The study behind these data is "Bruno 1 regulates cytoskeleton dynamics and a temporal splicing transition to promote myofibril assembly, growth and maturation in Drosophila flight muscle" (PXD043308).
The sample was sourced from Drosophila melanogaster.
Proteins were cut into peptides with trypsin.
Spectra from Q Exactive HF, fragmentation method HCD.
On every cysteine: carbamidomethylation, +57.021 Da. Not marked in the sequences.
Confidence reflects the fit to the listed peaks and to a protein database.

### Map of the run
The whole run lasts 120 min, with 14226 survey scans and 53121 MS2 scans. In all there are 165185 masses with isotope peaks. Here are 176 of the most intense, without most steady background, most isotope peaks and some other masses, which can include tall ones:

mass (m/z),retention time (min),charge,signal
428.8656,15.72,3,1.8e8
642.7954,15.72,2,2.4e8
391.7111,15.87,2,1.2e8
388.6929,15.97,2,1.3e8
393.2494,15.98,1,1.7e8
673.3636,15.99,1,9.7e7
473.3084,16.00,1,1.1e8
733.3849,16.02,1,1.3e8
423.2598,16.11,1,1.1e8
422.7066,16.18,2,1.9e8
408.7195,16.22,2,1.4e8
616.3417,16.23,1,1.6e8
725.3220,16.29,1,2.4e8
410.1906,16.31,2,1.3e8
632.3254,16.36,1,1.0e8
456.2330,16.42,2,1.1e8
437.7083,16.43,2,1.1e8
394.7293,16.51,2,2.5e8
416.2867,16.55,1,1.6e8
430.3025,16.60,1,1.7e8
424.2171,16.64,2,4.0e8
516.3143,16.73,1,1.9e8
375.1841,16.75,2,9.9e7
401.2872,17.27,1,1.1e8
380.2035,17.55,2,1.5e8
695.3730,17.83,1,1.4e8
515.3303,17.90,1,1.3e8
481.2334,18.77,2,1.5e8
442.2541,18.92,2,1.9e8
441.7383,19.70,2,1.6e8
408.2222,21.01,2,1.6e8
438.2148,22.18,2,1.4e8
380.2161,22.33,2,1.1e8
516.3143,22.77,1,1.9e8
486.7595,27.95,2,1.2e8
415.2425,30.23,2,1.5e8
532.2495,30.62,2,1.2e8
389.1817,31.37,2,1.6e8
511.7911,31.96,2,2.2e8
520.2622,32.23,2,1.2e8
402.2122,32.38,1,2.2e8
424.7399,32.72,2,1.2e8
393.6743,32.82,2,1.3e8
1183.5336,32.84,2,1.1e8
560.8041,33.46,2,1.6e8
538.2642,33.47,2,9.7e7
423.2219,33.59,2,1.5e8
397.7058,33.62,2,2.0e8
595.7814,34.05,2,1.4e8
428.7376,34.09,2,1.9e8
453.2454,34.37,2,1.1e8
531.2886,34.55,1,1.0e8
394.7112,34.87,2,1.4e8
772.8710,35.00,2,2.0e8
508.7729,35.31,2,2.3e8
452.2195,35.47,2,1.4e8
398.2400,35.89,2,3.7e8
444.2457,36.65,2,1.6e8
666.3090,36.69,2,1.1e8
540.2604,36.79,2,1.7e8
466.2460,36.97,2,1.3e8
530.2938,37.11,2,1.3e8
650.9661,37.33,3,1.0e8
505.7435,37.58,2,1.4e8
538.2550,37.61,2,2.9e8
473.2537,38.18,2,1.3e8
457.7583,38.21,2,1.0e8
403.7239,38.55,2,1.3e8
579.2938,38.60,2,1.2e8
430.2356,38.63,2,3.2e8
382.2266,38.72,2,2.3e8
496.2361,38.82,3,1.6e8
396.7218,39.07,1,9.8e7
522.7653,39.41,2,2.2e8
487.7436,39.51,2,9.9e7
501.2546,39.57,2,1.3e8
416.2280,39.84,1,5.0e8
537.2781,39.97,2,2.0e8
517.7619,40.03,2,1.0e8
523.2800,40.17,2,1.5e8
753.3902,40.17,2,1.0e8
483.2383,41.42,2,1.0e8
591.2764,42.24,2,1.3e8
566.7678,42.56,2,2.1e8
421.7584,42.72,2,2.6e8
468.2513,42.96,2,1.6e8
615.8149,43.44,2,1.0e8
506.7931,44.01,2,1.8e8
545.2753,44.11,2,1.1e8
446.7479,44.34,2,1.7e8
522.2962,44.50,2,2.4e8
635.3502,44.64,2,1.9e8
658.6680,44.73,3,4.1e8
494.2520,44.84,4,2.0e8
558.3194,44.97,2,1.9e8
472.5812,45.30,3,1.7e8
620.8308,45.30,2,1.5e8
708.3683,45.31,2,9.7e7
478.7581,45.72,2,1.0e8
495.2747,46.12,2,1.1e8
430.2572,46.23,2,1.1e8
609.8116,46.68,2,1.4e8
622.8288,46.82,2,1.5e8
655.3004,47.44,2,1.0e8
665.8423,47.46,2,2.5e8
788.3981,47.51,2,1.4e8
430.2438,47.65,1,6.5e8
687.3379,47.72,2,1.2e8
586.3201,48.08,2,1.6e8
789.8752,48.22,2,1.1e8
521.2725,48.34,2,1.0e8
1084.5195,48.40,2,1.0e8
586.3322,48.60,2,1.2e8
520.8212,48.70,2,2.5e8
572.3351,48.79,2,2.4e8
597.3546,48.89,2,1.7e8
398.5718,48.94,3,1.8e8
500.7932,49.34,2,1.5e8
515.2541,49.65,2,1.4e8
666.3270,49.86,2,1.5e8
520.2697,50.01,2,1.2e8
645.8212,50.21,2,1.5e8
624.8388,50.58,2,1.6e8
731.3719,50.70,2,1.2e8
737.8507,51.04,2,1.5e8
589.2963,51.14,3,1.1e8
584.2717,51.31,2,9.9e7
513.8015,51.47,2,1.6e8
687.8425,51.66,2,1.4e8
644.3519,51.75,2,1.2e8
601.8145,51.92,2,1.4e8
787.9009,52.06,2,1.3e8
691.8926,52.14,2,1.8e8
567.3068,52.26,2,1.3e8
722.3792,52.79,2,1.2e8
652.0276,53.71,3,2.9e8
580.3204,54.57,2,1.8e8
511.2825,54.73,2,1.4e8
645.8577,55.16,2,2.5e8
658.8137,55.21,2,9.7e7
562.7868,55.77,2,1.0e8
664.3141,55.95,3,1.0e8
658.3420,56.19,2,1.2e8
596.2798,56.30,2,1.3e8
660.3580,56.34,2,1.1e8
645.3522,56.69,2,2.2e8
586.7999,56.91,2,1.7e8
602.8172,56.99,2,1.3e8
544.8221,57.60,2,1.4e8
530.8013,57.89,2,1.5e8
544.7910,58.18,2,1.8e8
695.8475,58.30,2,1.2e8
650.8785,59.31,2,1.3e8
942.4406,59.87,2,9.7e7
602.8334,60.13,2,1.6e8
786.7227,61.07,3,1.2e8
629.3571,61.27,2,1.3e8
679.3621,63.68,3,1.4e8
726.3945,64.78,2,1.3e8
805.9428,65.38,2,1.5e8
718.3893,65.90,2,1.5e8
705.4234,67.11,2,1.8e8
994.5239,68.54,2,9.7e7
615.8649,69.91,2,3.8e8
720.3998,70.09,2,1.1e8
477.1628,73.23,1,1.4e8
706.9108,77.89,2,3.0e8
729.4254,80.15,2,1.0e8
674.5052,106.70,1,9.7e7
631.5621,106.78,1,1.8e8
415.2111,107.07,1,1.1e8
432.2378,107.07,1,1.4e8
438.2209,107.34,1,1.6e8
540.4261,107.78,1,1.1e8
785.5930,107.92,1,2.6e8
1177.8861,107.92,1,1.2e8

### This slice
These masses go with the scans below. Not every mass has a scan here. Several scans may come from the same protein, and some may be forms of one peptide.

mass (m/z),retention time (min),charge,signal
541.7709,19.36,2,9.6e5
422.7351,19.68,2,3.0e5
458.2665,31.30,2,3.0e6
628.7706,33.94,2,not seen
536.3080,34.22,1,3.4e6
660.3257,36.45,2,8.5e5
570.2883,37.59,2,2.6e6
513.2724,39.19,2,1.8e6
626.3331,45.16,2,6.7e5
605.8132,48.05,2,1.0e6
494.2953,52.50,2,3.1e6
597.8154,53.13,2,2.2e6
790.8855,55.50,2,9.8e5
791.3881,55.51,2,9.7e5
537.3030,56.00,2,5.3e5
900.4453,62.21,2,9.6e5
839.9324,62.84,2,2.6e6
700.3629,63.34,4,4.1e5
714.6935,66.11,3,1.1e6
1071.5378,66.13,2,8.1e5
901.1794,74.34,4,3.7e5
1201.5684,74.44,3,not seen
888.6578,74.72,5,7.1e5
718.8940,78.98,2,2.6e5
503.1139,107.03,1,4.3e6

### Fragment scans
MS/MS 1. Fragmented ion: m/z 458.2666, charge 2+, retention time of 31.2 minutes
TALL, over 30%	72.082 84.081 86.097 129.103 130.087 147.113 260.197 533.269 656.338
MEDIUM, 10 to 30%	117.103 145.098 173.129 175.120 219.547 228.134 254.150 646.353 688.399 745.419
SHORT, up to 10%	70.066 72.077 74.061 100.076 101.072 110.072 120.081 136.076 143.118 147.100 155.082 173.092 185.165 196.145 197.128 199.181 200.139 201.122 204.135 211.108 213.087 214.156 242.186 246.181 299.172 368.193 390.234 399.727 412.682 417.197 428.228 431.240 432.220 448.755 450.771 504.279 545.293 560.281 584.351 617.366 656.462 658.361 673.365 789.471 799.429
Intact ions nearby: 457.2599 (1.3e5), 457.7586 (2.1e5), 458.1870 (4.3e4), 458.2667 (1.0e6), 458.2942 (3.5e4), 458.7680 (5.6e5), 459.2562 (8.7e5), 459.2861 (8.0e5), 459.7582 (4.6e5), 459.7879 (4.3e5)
Interpreted peaks: y1 +K at 147.113; y2 +G at 204.135; y4 +SV at 390.234; y5 +N at 504.279; y6 +I at 617.366; y7 +A at 688.399; b2 +VQ at 228.134; b3 +A at 299.172; y1-H2O at 129.103; y1-NH3 at 130.087; y8-NH3 at 799.429; y8-H2O^2+ at 399.727; b2-NH3 at 211.108; a2 at 200.139; immonium V at 72.082; immonium K-NH3 at 84.081; immonium L/I at 86.097; immonium Q at 101.072
Candidate peptides:
#1 VQAINSVGK (prob. 0.99)
Source protein: Contactin (Cont, Q9VN14)

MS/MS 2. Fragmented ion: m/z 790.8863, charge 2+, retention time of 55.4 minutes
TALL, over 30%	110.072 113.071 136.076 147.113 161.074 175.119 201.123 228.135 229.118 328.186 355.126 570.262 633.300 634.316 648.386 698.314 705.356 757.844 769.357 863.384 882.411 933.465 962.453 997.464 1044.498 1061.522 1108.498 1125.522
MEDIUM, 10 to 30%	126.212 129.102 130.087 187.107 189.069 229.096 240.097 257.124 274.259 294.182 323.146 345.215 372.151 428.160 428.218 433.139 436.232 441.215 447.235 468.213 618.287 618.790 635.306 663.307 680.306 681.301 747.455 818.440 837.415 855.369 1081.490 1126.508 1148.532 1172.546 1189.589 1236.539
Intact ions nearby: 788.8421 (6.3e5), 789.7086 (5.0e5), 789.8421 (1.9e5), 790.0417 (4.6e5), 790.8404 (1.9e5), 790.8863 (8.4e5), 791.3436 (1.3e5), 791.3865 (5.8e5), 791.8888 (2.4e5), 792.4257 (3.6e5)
Interpreted peaks: y1 +K at 147.113; y2 +F at 294.182; y3 +M[Oxidation] at 441.215; y4 +E at 570.262; y5 +Q at 698.314; y6 +A at 769.357; y8 +DL at 997.464; y9 +Q at 1125.522; b2 +LD at 229.118; b3 +V at 328.186; y1-H2O at 129.102; y1-NH3 at 130.087; y5-CH4SO at 634.316; y5-H2O at 680.306; y5-NH3 at 681.301; y6-CH4SO at 705.356; y7-CH4SO at 818.440; y8-CH4SO at 933.465; y9-CH4SO at 1061.522; y9-NH3 at 1108.498; y10-CH4SO at 1189.589; y10-NH3 at 1236.539; y10-H2O^2+ at 618.287; y10-NH3^2+ at 618.790; a2 at 201.123; int. QQD at 372.151
Candidate peptides:
#1 LDVQQDLAQEM[Oxidation]FK (prob. 0.99)
Source protein: Large ribosomal subunit protein mL39 (mRpL39, Q9VUJ0)
Likely interfering peptide: GAHGIIVVYDCTDQESFNNVK, charge 3, m/z 789.38; its peaks: b4 at 323.146; b5 at 436.232; b7 at 648.386; b8 at 747.455; y7 at 837.415

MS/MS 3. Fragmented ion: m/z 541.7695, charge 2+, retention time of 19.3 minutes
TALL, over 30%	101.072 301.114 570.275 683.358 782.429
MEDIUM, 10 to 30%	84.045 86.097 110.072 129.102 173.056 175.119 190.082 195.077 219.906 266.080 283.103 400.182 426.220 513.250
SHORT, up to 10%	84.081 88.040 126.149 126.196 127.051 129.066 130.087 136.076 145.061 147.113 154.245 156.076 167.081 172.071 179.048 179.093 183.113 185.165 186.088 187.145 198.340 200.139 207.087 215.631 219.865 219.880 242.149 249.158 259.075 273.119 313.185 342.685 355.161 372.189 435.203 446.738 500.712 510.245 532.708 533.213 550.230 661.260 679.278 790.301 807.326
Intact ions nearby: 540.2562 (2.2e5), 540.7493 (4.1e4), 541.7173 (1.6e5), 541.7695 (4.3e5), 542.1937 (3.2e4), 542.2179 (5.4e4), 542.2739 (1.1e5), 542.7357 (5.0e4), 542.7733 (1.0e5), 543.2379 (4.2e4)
Interpreted peaks: y1 +R at 175.119; y4 +GGH at 426.220; y5 +S at 513.250; y6 +G at 570.275; y7 +I at 683.358; y8 +V at 782.429; b2 +DG at 173.056; b3 +Q at 301.114; b4 +V at 400.182; y9-H2O^2+ at 446.738; b3-H2O at 283.103; a1 at 88.040; a2 at 145.061; a3 at 273.119; a4 at 372.189; int. GQ at 186.088; immonium Q-NH3 at 84.045; immonium L/I at 86.097; immonium Q at 101.072; immonium H at 110.072
Candidate peptides:
#1 DGQVIGSGGHR (prob. 0.99)
Source protein: Contactin (Cont, Q9VN14)

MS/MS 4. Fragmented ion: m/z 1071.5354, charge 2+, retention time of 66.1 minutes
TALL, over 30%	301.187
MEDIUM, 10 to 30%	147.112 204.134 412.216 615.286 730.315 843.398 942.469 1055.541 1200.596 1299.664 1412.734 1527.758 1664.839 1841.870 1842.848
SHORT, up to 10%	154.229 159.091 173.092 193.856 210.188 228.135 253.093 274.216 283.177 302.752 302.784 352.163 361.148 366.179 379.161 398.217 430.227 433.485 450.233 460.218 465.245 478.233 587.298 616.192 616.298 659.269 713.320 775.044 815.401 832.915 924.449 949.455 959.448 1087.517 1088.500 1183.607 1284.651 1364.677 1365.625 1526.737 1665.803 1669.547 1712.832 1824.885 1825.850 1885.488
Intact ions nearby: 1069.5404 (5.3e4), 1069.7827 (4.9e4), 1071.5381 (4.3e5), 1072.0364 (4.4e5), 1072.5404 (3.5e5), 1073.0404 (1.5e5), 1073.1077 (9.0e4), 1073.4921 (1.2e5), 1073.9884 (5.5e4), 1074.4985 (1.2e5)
Interpreted peaks: y1 +K at 147.112; y2 +G at 204.134; y3 +P at 301.187; y4 +E at 430.227; y5 +W at 616.298; y8 +TQN at 959.448; y9 +Q at 1087.517; y10 +L at 1200.596; y11 +V at 1299.664; y13 +DI at 1527.758; y14 +H at 1664.839; y14^2+ at 832.915; b4 at 379.161; b5 +V at 478.233; b6 +H at 615.286; b7 +D at 730.315; b8 +I at 843.398; b9 +V at 942.469; b10 +L at 1055.541; b11 +Q at 1183.607; b12 +T at 1284.651; b13 +Q at 1412.734; b14 +N at 1526.737; b15 +W at 1712.832; b16 +E at 1841.870; y3-H2O at 283.177; y4-H2O at 412.216; y6-NH3 at 713.320; b4-H2O at 361.148; b5-H2O at 460.218; b9-H2O at 924.449; b16-NH3 at 1824.885; a5 at 450.233; a8 at 815.401; int. HD at 253.093; int. VHD at 352.163; int. HDI at 366.179; int. VHDI at 465.245; immonium W at 159.091
Candidate peptides:
#1 SGSFVHDIVLQTQNWEPGK (prob. 0.99)
Source protein: Large ribosomal subunit protein mL39 (mRpL39, Q9VUJ0)

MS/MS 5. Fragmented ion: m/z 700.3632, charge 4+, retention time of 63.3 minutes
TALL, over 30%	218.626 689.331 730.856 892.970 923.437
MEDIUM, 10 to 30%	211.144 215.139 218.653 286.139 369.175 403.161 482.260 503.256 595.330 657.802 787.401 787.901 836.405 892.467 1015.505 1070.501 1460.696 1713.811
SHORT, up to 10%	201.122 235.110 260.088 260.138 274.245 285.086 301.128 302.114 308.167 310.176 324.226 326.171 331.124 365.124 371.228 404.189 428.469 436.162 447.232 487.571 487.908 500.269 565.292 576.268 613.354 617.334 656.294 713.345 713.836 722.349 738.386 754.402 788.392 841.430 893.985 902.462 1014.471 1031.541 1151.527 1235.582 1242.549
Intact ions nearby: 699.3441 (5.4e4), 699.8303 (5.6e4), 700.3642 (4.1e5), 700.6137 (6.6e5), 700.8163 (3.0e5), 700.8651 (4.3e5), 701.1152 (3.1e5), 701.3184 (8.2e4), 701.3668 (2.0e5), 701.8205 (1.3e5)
Interpreted peaks: y2 +YK at 310.176; y3 +H at 447.232; y5 +GI at 617.334; y6 +H at 754.402; y7 +S at 841.430; y10 +EQH at 1235.582; y12 +PQ at 1460.696; y12^2+ at 730.856; y12^3+ at 487.571; y13^2+ +L at 787.401; y15^2+ +PL at 892.467; b3 +IGD at 286.139; b5 +LT at 500.269; b6 +I at 613.354; b9 +TWD at 1015.505; y12-NH3^2+ at 722.349; b5-H2O at 482.260; int. PLL at 324.226; int. DPL at 326.171; int. TWD at 403.161; y12^3+ isotope at 487.908; y13^2+ isotope at 787.901; y15^2+ isotope at 892.970
Candidate peptides:
#1 IGDLTITWDPLLPQEQHSHGIHYK (prob. 0.99)
Source protein: Contactin (Cont, Q9VN14)
Likely interfering peptide: ASGDFSFWVNDR, charge 2, m/z 700.82; its peaks: b4 at 331.124; y3 at 404.189; y4 at 503.256; y5 at 689.331; y6 at 836.405; y7 at 923.437; y8 at 1070.501; y10 at 1242.549

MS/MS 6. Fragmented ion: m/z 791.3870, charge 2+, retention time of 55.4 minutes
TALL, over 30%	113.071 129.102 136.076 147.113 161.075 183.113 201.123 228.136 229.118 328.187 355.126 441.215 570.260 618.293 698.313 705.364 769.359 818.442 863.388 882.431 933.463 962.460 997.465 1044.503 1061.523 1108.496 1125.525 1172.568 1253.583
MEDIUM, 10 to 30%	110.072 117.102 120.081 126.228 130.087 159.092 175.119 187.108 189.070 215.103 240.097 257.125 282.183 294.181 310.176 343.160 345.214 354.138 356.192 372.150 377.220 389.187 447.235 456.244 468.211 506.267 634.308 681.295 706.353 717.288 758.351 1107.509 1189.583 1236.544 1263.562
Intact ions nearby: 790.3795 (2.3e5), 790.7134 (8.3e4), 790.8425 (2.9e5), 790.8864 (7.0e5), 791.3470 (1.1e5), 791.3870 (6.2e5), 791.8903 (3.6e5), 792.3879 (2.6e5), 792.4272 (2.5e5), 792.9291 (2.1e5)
Interpreted peaks: y1 +K at 147.113; y2 +F at 294.181; y3 +M[Oxidation] at 441.215; y4 +E at 570.260; y5 +Q at 698.313; y6 +A at 769.359; y7 +L at 882.431; y8 +D at 997.465; y9 +Q at 1125.525; y10 +Q at 1253.583; b2 +LD at 229.118; b3 +V at 328.187; b4 +Q at 456.244; y1-H2O at 129.102; y1-NH3 at 130.087; y3-CH4SO at 377.220; y5-NH3 at 681.295; y7-CH4SO at 818.442; y8-CH4SO at 933.463; y9-CH4SO at 1061.523; y9-H2O at 1107.509; y9-NH3 at 1108.496; y10-CH4SO at 1189.583; y10-NH3 at 1236.544; y10-H2O^2+ at 618.293; b3-H2O at 310.176; a2 at 201.123; int. DV-CO at 187.108; int. DV at 215.103; int. VQ at 228.136; int. QQ at 257.125; int. DVQ at 343.160; int. VQQ at 356.192; int. QQD at 372.150; immonium F at 120.081
Candidate peptides:
#1 LDVQQDLAQEM[Oxidation]FK with an M+1 precursor (prob. 0.99)
Source protein: Large ribosomal subunit protein mL39 (mRpL39, Q9VUJ0)

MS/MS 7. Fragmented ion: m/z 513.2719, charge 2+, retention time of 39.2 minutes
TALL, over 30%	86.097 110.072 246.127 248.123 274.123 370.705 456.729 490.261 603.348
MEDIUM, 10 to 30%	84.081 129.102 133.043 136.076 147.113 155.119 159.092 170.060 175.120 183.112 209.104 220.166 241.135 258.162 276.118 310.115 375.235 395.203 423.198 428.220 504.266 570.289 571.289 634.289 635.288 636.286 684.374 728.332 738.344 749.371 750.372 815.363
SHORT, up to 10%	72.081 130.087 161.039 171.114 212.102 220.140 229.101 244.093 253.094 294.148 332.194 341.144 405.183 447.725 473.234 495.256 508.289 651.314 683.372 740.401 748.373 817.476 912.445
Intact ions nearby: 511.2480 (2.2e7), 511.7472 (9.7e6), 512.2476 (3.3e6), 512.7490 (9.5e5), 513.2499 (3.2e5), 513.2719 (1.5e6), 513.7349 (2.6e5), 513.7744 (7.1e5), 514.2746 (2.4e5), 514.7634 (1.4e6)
Interpreted peaks: y1 +R at 175.120; y3 +IS at 375.235; y4 +D at 490.261; y5 +I at 603.348; y6 +H at 740.401; y6^2+ at 370.705; y7^2+ +D at 428.220; y8 +G at 912.445; y8^2+ at 456.729; b2 +LG at 171.114; b4 +DH at 423.198; b4^2+ at 212.102; b6 +ID at 651.314; y4-NH3 at 473.234; y8-H2O^2+ at 447.725; b4-H2O at 405.183; a4 at 395.203; precursor-H2O^2+ at 504.266; int. GDH at 310.115; immonium L/I at 86.097; immonium H at 110.072
Candidate peptides:
#1 LGDHIDISR (prob. 0.99)
Source protein: Large ribosomal subunit protein mL39 (mRpL39, Q9VUJ0)

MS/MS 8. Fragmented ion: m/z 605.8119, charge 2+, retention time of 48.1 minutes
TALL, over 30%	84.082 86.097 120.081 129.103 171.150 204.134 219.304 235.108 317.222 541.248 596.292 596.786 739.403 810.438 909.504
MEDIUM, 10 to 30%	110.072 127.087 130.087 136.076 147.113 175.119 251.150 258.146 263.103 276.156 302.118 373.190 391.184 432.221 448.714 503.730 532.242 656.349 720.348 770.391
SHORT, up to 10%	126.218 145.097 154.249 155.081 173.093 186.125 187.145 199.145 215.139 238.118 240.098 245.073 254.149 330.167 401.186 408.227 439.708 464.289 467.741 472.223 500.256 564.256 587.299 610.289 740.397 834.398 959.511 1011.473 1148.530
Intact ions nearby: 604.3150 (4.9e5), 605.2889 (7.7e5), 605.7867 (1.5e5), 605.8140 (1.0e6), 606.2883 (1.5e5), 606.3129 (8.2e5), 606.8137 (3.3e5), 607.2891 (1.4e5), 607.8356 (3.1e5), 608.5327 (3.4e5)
Interpreted peaks: y1 +K at 147.113; y2 +G at 204.134; y3 +L at 317.222; y4 +F at 464.289; y7 +STS at 739.403; y8 +A at 810.438; y9 +V at 909.504; b2 +GP at 155.081; b3 +M[Oxidation] at 302.118; b4 +V at 401.186; b5 +A at 472.223; y1-H2O at 129.103; y1-NH3 at 130.087; y2-H2O at 186.125; b3-CH4SO at 238.118; b5-CH4SO at 408.227; b6-H2O at 541.248; a2 at 127.087; a4 at 373.190; int. VAS at 258.146; immonium K-NH3 at 84.082; immonium L/I at 86.097; immonium F at 120.081
Candidate peptides:
#1 GPM[Oxidation]VASTSFLGK (prob. 0.99)
Source protein: Large ribosomal subunit protein mL39 (mRpL39, Q9VUJ0)

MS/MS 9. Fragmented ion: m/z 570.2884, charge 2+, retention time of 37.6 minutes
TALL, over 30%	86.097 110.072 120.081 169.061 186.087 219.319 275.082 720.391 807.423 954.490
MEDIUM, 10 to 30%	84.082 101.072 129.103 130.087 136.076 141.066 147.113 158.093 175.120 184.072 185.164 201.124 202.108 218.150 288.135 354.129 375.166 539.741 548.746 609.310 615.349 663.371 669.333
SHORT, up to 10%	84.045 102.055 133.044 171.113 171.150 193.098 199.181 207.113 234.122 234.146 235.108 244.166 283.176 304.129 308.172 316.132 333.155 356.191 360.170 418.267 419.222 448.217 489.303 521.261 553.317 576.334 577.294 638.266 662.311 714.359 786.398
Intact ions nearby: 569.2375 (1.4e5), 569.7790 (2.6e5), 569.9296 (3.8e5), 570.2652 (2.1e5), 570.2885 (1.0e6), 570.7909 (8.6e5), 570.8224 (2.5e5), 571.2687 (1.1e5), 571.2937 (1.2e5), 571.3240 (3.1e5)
Interpreted peaks: y1 +K at 147.113; y2 +A at 218.150; y4 +SL at 418.267; y5 +A at 489.303; y6 +S at 576.334; y7 +S at 663.371; y8 +G at 720.391; y9 +S at 807.423; y10 +F at 954.490; b2 +AN at 186.087; b3 +F at 333.155; y1-H2O at 129.103; y1-NH3 at 130.087; y2-NH3 at 201.124; b2-NH3 at 169.061; b3-NH3 at 316.132; a2 at 158.093; int. FS-CO at 207.113; int. FS at 235.108; immonium K-NH3 at 84.082; immonium L/I at 86.097; immonium F at 120.081
Candidate peptides:
#1 ANFSGSSASLAK (prob. 0.99)
Source protein: Large ribosomal subunit protein mL39 (mRpL39, Q9VUJ0)

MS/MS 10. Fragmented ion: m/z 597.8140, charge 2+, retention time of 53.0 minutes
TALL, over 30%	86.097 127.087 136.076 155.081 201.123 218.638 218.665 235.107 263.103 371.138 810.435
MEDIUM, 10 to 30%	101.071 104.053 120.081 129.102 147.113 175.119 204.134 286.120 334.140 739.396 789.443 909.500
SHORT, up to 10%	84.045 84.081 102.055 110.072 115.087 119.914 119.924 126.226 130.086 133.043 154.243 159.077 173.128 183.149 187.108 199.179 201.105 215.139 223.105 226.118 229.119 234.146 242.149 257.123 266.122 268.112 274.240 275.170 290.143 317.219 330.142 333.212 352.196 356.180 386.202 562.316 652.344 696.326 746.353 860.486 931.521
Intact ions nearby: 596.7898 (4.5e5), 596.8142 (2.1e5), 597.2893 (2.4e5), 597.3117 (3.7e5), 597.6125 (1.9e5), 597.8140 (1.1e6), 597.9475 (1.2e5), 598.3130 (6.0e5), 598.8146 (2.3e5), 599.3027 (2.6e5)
Against scan 8, the neutral mass is about 16.00 Da lighter. Shared peaks include that scan's b2, y1, y2, y3, y7, y8 and y9. Shifted by that mass: scan 8's b3 to 286.120.
Interpreted peaks: y1 +K at 147.113; y2 +G at 204.134; y3 +L at 317.219; y7 at 739.396; y8 +A at 810.435; y9 +V at 909.500; b2 +GP at 155.081; b3 +M at 286.120; y1-H2O at 129.102; y1-NH3 at 130.086; y2-NH3 at 187.108; b3-H2O at 268.112; a2 at 127.087; immonium K-NH3 at 84.081; immonium L/I at 86.097; immonium M at 104.053; immonium F at 120.081
Candidate peptides:
#1 GPMVASTSFLGK (prob. 0.99)
Source protein: Large ribosomal subunit protein mL39 (mRpL39, Q9VUJ0)

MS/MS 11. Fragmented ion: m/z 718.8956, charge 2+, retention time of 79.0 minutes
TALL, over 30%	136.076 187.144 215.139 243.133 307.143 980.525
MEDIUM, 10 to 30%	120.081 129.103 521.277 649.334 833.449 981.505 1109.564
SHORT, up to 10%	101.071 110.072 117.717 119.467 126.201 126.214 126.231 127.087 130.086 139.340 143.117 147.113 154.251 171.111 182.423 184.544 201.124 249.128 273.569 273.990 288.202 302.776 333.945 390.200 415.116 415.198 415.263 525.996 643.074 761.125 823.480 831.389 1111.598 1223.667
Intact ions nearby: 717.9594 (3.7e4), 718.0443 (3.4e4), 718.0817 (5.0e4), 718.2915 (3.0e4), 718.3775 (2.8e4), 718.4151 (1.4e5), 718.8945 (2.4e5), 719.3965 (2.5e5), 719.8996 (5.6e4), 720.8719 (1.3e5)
Interpreted peaks: y1 +K at 147.113; y2 +C at 307.143; y4 +TI at 521.277; y5 +Q at 649.334; y7 +IA at 833.449; y8 +F at 980.525; y9 +E at 1109.564; b2 +TL at 215.139; y1-H2O at 129.103; y1-NH3 at 130.086; a2 at 187.144; int. IE at 243.133; int. IEF at 390.200; immonium Q at 101.071; immonium F at 120.081
Candidate peptides:
#1 TLIEFIAQTICK (prob. 0.99)
Source protein: Cytosol aminopeptidase (S-Lap1, Q9VSM6)

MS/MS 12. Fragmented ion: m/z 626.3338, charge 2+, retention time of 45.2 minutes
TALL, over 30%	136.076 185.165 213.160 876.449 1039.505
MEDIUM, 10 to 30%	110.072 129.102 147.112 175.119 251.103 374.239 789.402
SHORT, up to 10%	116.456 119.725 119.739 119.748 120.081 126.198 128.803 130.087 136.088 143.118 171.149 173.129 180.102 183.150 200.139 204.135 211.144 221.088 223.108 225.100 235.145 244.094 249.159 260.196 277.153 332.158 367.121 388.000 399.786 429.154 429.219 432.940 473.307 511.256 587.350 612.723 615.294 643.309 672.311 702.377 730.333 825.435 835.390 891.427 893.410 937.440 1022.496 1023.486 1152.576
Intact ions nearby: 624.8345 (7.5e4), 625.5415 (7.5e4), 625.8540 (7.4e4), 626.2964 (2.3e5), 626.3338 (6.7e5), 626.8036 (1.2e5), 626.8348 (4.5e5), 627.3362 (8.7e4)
Interpreted peaks: y1 +K at 147.112; y2 +I at 260.196; y3 +N at 374.239; y4 +V at 473.307; y5 +N at 587.350; y6 +D at 702.377; y7 +S at 789.402; y8 +S at 876.449; y9 +Y at 1039.505; y10 +L at 1152.576; b2 +VL at 213.160; y1-H2O at 129.102; y1-NH3 at 130.087; y9-H2O^2+ at 511.256; a2 at 185.165; int. YS-CO at 223.108; int. LY-CO at 249.159; int. YS at 251.103; int. LY at 277.153; immonium Y at 136.076
Candidate peptides:
#1 VLYSSDNVNIK (prob. 0.99)
Source protein: Contactin (Cont, Q9VN14)

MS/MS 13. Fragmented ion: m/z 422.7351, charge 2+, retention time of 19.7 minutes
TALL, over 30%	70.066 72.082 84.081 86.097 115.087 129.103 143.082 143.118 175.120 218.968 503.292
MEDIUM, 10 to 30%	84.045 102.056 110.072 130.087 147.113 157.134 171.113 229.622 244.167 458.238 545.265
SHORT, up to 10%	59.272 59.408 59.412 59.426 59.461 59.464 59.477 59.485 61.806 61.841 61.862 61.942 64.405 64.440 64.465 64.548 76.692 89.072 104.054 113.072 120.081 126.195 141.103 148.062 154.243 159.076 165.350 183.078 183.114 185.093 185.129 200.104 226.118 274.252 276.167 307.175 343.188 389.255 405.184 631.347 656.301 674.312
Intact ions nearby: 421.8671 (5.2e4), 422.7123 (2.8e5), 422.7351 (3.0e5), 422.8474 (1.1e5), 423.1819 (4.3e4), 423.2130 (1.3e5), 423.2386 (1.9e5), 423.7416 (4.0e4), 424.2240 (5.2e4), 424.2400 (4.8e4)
Interpreted peaks: y1 +R at 175.120; y2 +T at 276.167; y3 +L at 389.255; y4 +N at 503.292; y5 +Q at 631.347; b2 +AA at 143.082; y5-H2O^2+ at 307.175; y6-NH3^2+ at 343.188; a2 at 115.087; immonium Q-NH3 at 84.045; immonium L/I at 86.097
Candidate peptides:
#1 AAAQNLTR (prob. 0.98)
Source protein: Cytosol aminopeptidase (S-Lap1, Q9VSM6)

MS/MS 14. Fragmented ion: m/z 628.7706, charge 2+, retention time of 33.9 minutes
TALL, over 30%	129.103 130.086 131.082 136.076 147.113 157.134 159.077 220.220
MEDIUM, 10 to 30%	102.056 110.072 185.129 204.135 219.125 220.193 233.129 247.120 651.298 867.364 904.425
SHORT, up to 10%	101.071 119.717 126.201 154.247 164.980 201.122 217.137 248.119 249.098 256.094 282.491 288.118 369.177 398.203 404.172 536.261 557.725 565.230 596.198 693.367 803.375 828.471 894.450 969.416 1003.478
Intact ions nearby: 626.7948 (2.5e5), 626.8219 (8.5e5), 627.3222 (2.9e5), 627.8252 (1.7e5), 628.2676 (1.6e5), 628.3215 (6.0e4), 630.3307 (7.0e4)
Interpreted peaks: y1 +K at 147.113; y2 +G at 204.135; y5 +M[Oxidation]NW at 651.298; y7 +SE at 867.364; b2 +SA at 159.077; b3 +E at 288.118; y1-H2O at 129.103; y1-NH3 at 130.086; y7-CH4SO at 803.375; a2 at 131.082; immonium E at 102.056
Candidate peptides:
#1 SAETSEM[Oxidation]NWGK with an M+1 precursor (prob. 0.99)
Source protein: Contactin (Cont, Q9VN14)

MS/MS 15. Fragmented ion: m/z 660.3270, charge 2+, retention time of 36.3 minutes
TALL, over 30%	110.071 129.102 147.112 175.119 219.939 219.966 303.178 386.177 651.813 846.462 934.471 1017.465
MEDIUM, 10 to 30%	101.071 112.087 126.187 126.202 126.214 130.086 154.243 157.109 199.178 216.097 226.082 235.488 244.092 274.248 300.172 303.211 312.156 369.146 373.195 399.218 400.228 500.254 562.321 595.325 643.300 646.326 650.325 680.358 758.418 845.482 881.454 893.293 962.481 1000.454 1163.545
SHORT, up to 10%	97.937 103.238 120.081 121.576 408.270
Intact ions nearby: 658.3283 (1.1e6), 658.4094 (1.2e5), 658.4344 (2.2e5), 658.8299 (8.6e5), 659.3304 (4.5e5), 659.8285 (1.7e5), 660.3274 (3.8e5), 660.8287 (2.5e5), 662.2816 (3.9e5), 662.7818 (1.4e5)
Interpreted peaks: y1 +R at 175.119; y2 +Q at 303.178; y7 at 934.471; y9 +ND at 1163.545; b3 +RND at 386.177; b5 +LF at 646.326; b8 +NQE at 1017.465; y1-H2O at 157.109; b3-NH3 at 369.146; b8-NH3 at 1000.454; precursor-NH3^2+ at 651.813; immonium Q at 101.071; immonium R-NH3 at 112.087; immonium F at 120.081
Candidate peptides:
#1 RNDLFNQEQR (prob. 0.99)
Source protein: Large ribosomal subunit protein mL39 (mRpL39, Q9VUJ0)

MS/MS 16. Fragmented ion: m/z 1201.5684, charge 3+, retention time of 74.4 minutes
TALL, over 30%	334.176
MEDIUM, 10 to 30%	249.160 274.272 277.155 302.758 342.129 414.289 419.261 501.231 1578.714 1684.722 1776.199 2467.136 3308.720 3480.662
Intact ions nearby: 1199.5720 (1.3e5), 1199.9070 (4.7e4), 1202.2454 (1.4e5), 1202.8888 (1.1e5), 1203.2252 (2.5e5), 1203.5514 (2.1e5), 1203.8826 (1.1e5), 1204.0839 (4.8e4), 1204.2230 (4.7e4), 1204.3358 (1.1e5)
Interpreted peaks: y14 at 1684.722; y28^2+ at 1578.714; b2 +YL at 277.155; b3 +G at 334.176; a2 at 249.160; int. PED at 342.129
Candidate peptides:
#1 YLGLPEDVTLVMN[Deamidated]GNISTPFNCAQHLSEGHCK (prob. 0.45)
#2 YLGLPEDVTLVMNGN[Deamidated]ISTPFNCAQHLSEGHCK (prob. 0.10)
#3 YLGLPEDVTLVMNGNISTPFNCAQHLSEGHCK with an M+1 precursor (prob. 0.05)
The 1 Da shift has two readings: isotope or deamidation.
Source protein: Large ribosomal subunit protein mL39 (mRpL39, Q9VUJ0), if the peptide is right

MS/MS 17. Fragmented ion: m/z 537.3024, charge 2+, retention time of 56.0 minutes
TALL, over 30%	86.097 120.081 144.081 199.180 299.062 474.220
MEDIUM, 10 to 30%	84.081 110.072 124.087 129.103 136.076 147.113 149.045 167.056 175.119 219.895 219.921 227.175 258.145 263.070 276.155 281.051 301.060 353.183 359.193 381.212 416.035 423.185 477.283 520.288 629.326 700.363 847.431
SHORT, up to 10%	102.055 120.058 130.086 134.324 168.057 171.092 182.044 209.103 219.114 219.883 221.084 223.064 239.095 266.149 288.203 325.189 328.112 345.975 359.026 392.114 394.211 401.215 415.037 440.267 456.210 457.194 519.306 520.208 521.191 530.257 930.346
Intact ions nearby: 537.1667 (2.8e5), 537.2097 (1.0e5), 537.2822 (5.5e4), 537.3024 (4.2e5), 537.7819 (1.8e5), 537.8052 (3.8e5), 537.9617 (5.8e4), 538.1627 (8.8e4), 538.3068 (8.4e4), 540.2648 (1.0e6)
Interpreted peaks: y1 +R at 175.119; y3 +PE at 401.215; y4 +E at 530.257; y5 +V at 629.326; y6 +A at 700.363; y7 +F at 847.431; b2 +LL at 227.175; a2 at 199.180; immonium L/I at 86.097; immonium E at 102.055; immonium F at 120.081
Candidate peptides:
#1 LLFAVEPER (prob. 0.99)
Source protein: Cytosol aminopeptidase (S-Lap1, Q9VSM6)

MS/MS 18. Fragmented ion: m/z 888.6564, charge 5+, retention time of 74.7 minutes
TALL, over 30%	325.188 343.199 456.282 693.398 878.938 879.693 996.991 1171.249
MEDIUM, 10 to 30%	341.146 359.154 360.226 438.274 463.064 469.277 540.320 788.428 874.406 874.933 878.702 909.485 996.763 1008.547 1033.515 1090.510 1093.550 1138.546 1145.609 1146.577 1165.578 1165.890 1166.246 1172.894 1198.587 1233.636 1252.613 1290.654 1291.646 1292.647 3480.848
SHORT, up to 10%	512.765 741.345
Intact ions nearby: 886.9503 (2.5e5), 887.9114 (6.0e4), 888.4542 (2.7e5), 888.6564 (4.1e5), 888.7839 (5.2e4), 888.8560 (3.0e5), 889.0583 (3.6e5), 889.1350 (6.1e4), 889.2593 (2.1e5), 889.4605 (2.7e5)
Interpreted peaks: y3 +VNK at 360.226; y6 +PHV at 693.398; y8 +SE at 909.485; y9 +V at 1008.547; y10 +H at 1145.609; y29^3+ at 1171.249; y33^3+ at 1290.654; b4 at 343.199; b5 +L at 456.282; b4-H2O at 325.188; b5-H2O at 438.274; int. DGSV at 359.154; int. QLLN at 469.277
Candidate peptides:
#1 SALALIDGSVPWDMHRPLQESCTLQLLNFHVSEPHVVNK with an M+1 precursor (prob. 0.55)
Source protein: Large ribosomal subunit protein mL39 (mRpL39, Q9VUJ0), if the peptide is right

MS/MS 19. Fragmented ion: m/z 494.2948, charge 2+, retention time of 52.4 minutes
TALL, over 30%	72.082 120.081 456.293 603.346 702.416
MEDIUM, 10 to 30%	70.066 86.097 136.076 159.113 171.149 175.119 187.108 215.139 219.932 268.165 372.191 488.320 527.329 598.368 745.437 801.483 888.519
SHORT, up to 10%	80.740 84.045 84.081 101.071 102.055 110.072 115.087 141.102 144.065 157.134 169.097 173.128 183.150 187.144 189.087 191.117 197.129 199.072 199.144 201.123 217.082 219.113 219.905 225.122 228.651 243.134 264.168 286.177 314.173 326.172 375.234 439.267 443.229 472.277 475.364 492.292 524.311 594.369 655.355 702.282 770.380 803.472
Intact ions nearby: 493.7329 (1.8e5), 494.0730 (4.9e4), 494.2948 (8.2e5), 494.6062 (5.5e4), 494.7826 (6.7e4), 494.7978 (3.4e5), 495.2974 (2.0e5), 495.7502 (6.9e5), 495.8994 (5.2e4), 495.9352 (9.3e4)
Interpreted peaks: y1 +R at 175.119; y5 at 603.346; y6 +V at 702.416; b2 +IT at 215.139; b3 +A at 286.177; b2-H2O at 197.129; b3-H2O at 268.165; a2 at 187.144; immonium V at 72.082; immonium E-H2O at 84.045; immonium L/I at 86.097; immonium E at 102.055
Candidate peptides:
#1 ITAVVSELR (prob. 0.50)
Source protein: Tryptophan 5-hydroxylase 2 (Trhn, Q9W0K2), if the peptide is right
Likely interfering peptide: ELFAAPIAR, charge 2, m/z 494.29; its peaks: b2 at 243.134; y4 at 456.293; y5 at 527.329; y6 at 598.368; y7 at 745.437

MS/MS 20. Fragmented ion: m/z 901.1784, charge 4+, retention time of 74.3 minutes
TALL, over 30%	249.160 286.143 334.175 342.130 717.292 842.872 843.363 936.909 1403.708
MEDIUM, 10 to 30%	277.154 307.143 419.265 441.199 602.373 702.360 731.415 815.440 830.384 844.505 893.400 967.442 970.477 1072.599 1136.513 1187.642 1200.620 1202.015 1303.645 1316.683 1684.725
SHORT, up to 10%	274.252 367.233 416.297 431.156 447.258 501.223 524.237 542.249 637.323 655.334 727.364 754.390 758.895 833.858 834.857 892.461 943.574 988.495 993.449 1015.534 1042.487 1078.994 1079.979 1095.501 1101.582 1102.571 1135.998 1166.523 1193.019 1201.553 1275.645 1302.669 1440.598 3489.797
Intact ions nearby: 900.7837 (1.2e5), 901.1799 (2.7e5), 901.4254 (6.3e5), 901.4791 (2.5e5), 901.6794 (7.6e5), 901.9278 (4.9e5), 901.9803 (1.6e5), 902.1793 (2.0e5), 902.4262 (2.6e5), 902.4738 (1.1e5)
Interpreted peaks: y2 +CK at 307.143; y4 +GH at 501.223; y6 +SE at 717.292; y7 +L at 830.384; y8 +H at 967.442; y9 +Q at 1095.501; y10 +A at 1166.523; y12 +NC at 1440.598; y14 +PF at 1684.725; y14^2+ at 842.872; y15^2+ +T at 893.400; y16^2+ +S at 936.909; y17^2+ +I at 993.449; y19^2+ +GN at 1078.994; y20^2+ +N at 1135.998; b2 +YL at 277.154; b3 +G at 334.175; b4 +L at 447.258; b9 at 988.495; b10 +L at 1101.582; y14-H2O^2+ at 833.858; y21-NH3^2+ at 1193.019; b6-H2O at 655.334; b9-H2O at 970.477; a2 at 249.160; a4 at 419.265; int. PED at 342.130; int. PEDV at 441.199; int. PEDVT at 542.249
Candidate peptides:
#1 YLGLPEDVTLVMNGNISTPFNCAQHLSEGHCK (prob. 0.99)
Source protein: Large ribosomal subunit protein mL39 (mRpL39, Q9VUJ0)

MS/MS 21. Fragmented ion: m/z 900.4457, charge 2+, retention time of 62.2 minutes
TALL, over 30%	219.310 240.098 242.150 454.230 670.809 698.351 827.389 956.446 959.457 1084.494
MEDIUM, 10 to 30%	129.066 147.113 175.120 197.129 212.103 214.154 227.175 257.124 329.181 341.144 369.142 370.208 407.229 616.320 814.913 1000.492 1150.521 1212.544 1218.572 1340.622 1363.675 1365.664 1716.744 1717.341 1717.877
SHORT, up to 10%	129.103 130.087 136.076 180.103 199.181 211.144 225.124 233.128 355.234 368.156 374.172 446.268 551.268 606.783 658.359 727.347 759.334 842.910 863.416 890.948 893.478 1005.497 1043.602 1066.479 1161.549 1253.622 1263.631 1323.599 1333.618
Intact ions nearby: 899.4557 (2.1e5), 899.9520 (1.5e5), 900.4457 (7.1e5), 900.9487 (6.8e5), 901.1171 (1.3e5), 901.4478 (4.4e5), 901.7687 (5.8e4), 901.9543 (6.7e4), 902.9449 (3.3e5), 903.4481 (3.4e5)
Interpreted peaks: b2 +LP at 211.144; b4 +NE at 454.230; b6 +PF at 698.351; b7 +E at 827.389; b8 +E at 956.446; b9 +Q at 1084.494; b10 +Q at 1212.544; b11 +Q at 1340.622; y3-H2O at 329.181; b9-H2O at 1066.479; b11-NH3 at 1323.599; int. PNE at 341.144; int. LQL at 355.234; int. QQL at 370.208; int. EPF at 374.172; int. PFEEQQ at 759.334
Candidate peptides:
#1 LPNEPFEEQQQLQLS (prob. 0.98)
Source protein: Large ribosomal subunit protein mL39 (mRpL39, Q9VUJ0)

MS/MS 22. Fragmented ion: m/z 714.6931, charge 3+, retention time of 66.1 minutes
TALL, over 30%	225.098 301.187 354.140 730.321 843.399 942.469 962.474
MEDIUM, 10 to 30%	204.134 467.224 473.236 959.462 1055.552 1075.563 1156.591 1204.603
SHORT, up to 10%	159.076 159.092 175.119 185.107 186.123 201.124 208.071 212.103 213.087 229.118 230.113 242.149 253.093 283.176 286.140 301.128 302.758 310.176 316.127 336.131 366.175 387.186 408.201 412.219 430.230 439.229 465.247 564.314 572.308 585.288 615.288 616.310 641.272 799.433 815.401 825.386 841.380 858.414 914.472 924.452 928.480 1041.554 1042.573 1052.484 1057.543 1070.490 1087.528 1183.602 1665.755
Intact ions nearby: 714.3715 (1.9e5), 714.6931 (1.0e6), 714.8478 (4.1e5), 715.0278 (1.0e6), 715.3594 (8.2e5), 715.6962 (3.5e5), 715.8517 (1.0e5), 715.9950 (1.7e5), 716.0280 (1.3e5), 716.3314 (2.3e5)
The same neutral mass as scan 4, at another charge and at about the same time. The peaks in common include scan 4's b10, b11, y2, y3, y4, y5, y8 and y9.
Interpreted peaks: y2 +GK at 204.134; y3 +P at 301.187; y4 +E at 430.230; y5 +W at 616.310; y7 +QN at 858.414; y8 +T at 959.462; y9 +Q at 1087.528; b6 at 615.288; b7 +D at 730.321; b8 +I at 843.399; b9 +V at 942.469; b10 +L at 1055.552; b11 +Q at 1183.602; y2-H2O at 186.123; y3-H2O at 283.176; y4-H2O at 412.219; y7-NH3 at 841.380; y9-NH3 at 1070.490; b8-H2O at 825.386; b9-H2O at 924.452; a8 at 815.401; a9 at 914.472; int. DI-CO at 201.124; int. QT-H2O at 212.103; int. DI at 229.118; int. QT at 230.113; int. LQ at 242.149; int. HD at 253.093; int. NW at 301.128; int. WE at 316.127; int. HDI at 366.175; int. VHDI at 465.247; immonium W at 159.092
Candidate peptides:
#1 SGSFVHDIVLQTQNWEPGK (prob. 0.99)
Source protein: Large ribosomal subunit protein mL39 (mRpL39, Q9VUJ0)
Likely interfering peptide: SHEIPWDIFER, charge 2, m/z 714.85; its peaks: y1 at 175.119; b2 at 225.098; b3 at 354.140; b4 at 467.224; y4 at 564.314; y7 at 962.474; y8 at 1075.563; y9 at 1204.603

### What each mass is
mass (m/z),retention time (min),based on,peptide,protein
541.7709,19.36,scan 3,DGQVIGSGGHR,Cont
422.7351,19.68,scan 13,AAAQNLTR,S-Lap1
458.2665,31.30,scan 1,VQAINSVGK,Cont
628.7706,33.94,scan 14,SAETSEM[Oxidation]NWGK with an M+1 precursor,Cont
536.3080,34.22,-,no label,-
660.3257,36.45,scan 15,RNDLFNQEQR,mRpL39
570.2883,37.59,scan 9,ANFSGSSASLAK,mRpL39
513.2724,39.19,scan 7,LGDHIDISR,mRpL39
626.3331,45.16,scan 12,VLYSSDNVNIK,Cont
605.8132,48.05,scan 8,GPM[Oxidation]VASTSFLGK,mRpL39
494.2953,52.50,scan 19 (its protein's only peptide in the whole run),ITAVVSELR (uncertain),"Trhn, if the peptide is right (rests on one peptide)"
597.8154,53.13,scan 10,GPMVASTSFLGK,mRpL39
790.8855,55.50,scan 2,LDVQQDLAQEM[Oxidation]FK,mRpL39
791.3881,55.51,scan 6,LDVQQDLAQEM[Oxidation]FK with an M+1 precursor,mRpL39
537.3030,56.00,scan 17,LLFAVEPER,S-Lap1
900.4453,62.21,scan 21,LPNEPFEEQQQLQLS,mRpL39
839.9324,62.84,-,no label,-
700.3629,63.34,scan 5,IGDLTITWDPLLPQEQHSHGIHYK,Cont
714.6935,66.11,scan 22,SGSFVHDIVLQTQNWEPGK,mRpL39
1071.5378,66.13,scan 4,SGSFVHDIVLQTQNWEPGK,mRpL39
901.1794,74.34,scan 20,YLGLPEDVTLVMNGNISTPFNCAQHLSEGHCK,mRpL39
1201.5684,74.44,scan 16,YLGLPEDVTLVMN[Deamidated]GNISTPFNCAQHLSEGHCK (only a guess),"mRpL39, if the peptide is right"
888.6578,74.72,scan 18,SALALIDGSVPWDMHRPLQESCTLQLLNFHVSEPHVVNK with an M+1 precursor (uncertain),"mRpL39, if the peptide is right"
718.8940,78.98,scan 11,TLIEFIAQTICK,S-Lap1
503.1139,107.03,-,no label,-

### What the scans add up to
- Scans 1, 3, 5, 12 and 14: 5 peptides of Contactin (Cont, Q9VN14). These scans cover residues 329-339, 475-485, 794-804, 1064-1087 and 1129-1137 of its 1390 residues.
- Scans 2, 4, 6, 7, 8, 9, 10, 15, 20, 21 and 22: 8 peptides of Large ribosomal subunit protein mL39 (mRpL39, Q9VUJ0). These scans cover residues 25-46, 62-93, 169-187, 210-222, 247-267 and 319-333 of its 333 residues. Scans 16 and 18 may belong here too.
- Scans 11, 13 and 17: 3 peptides of Cytosol aminopeptidase (S-Lap1, Q9VSM6). These scans cover residues 107-115, 225-232 and 536-547 of its 555 residues.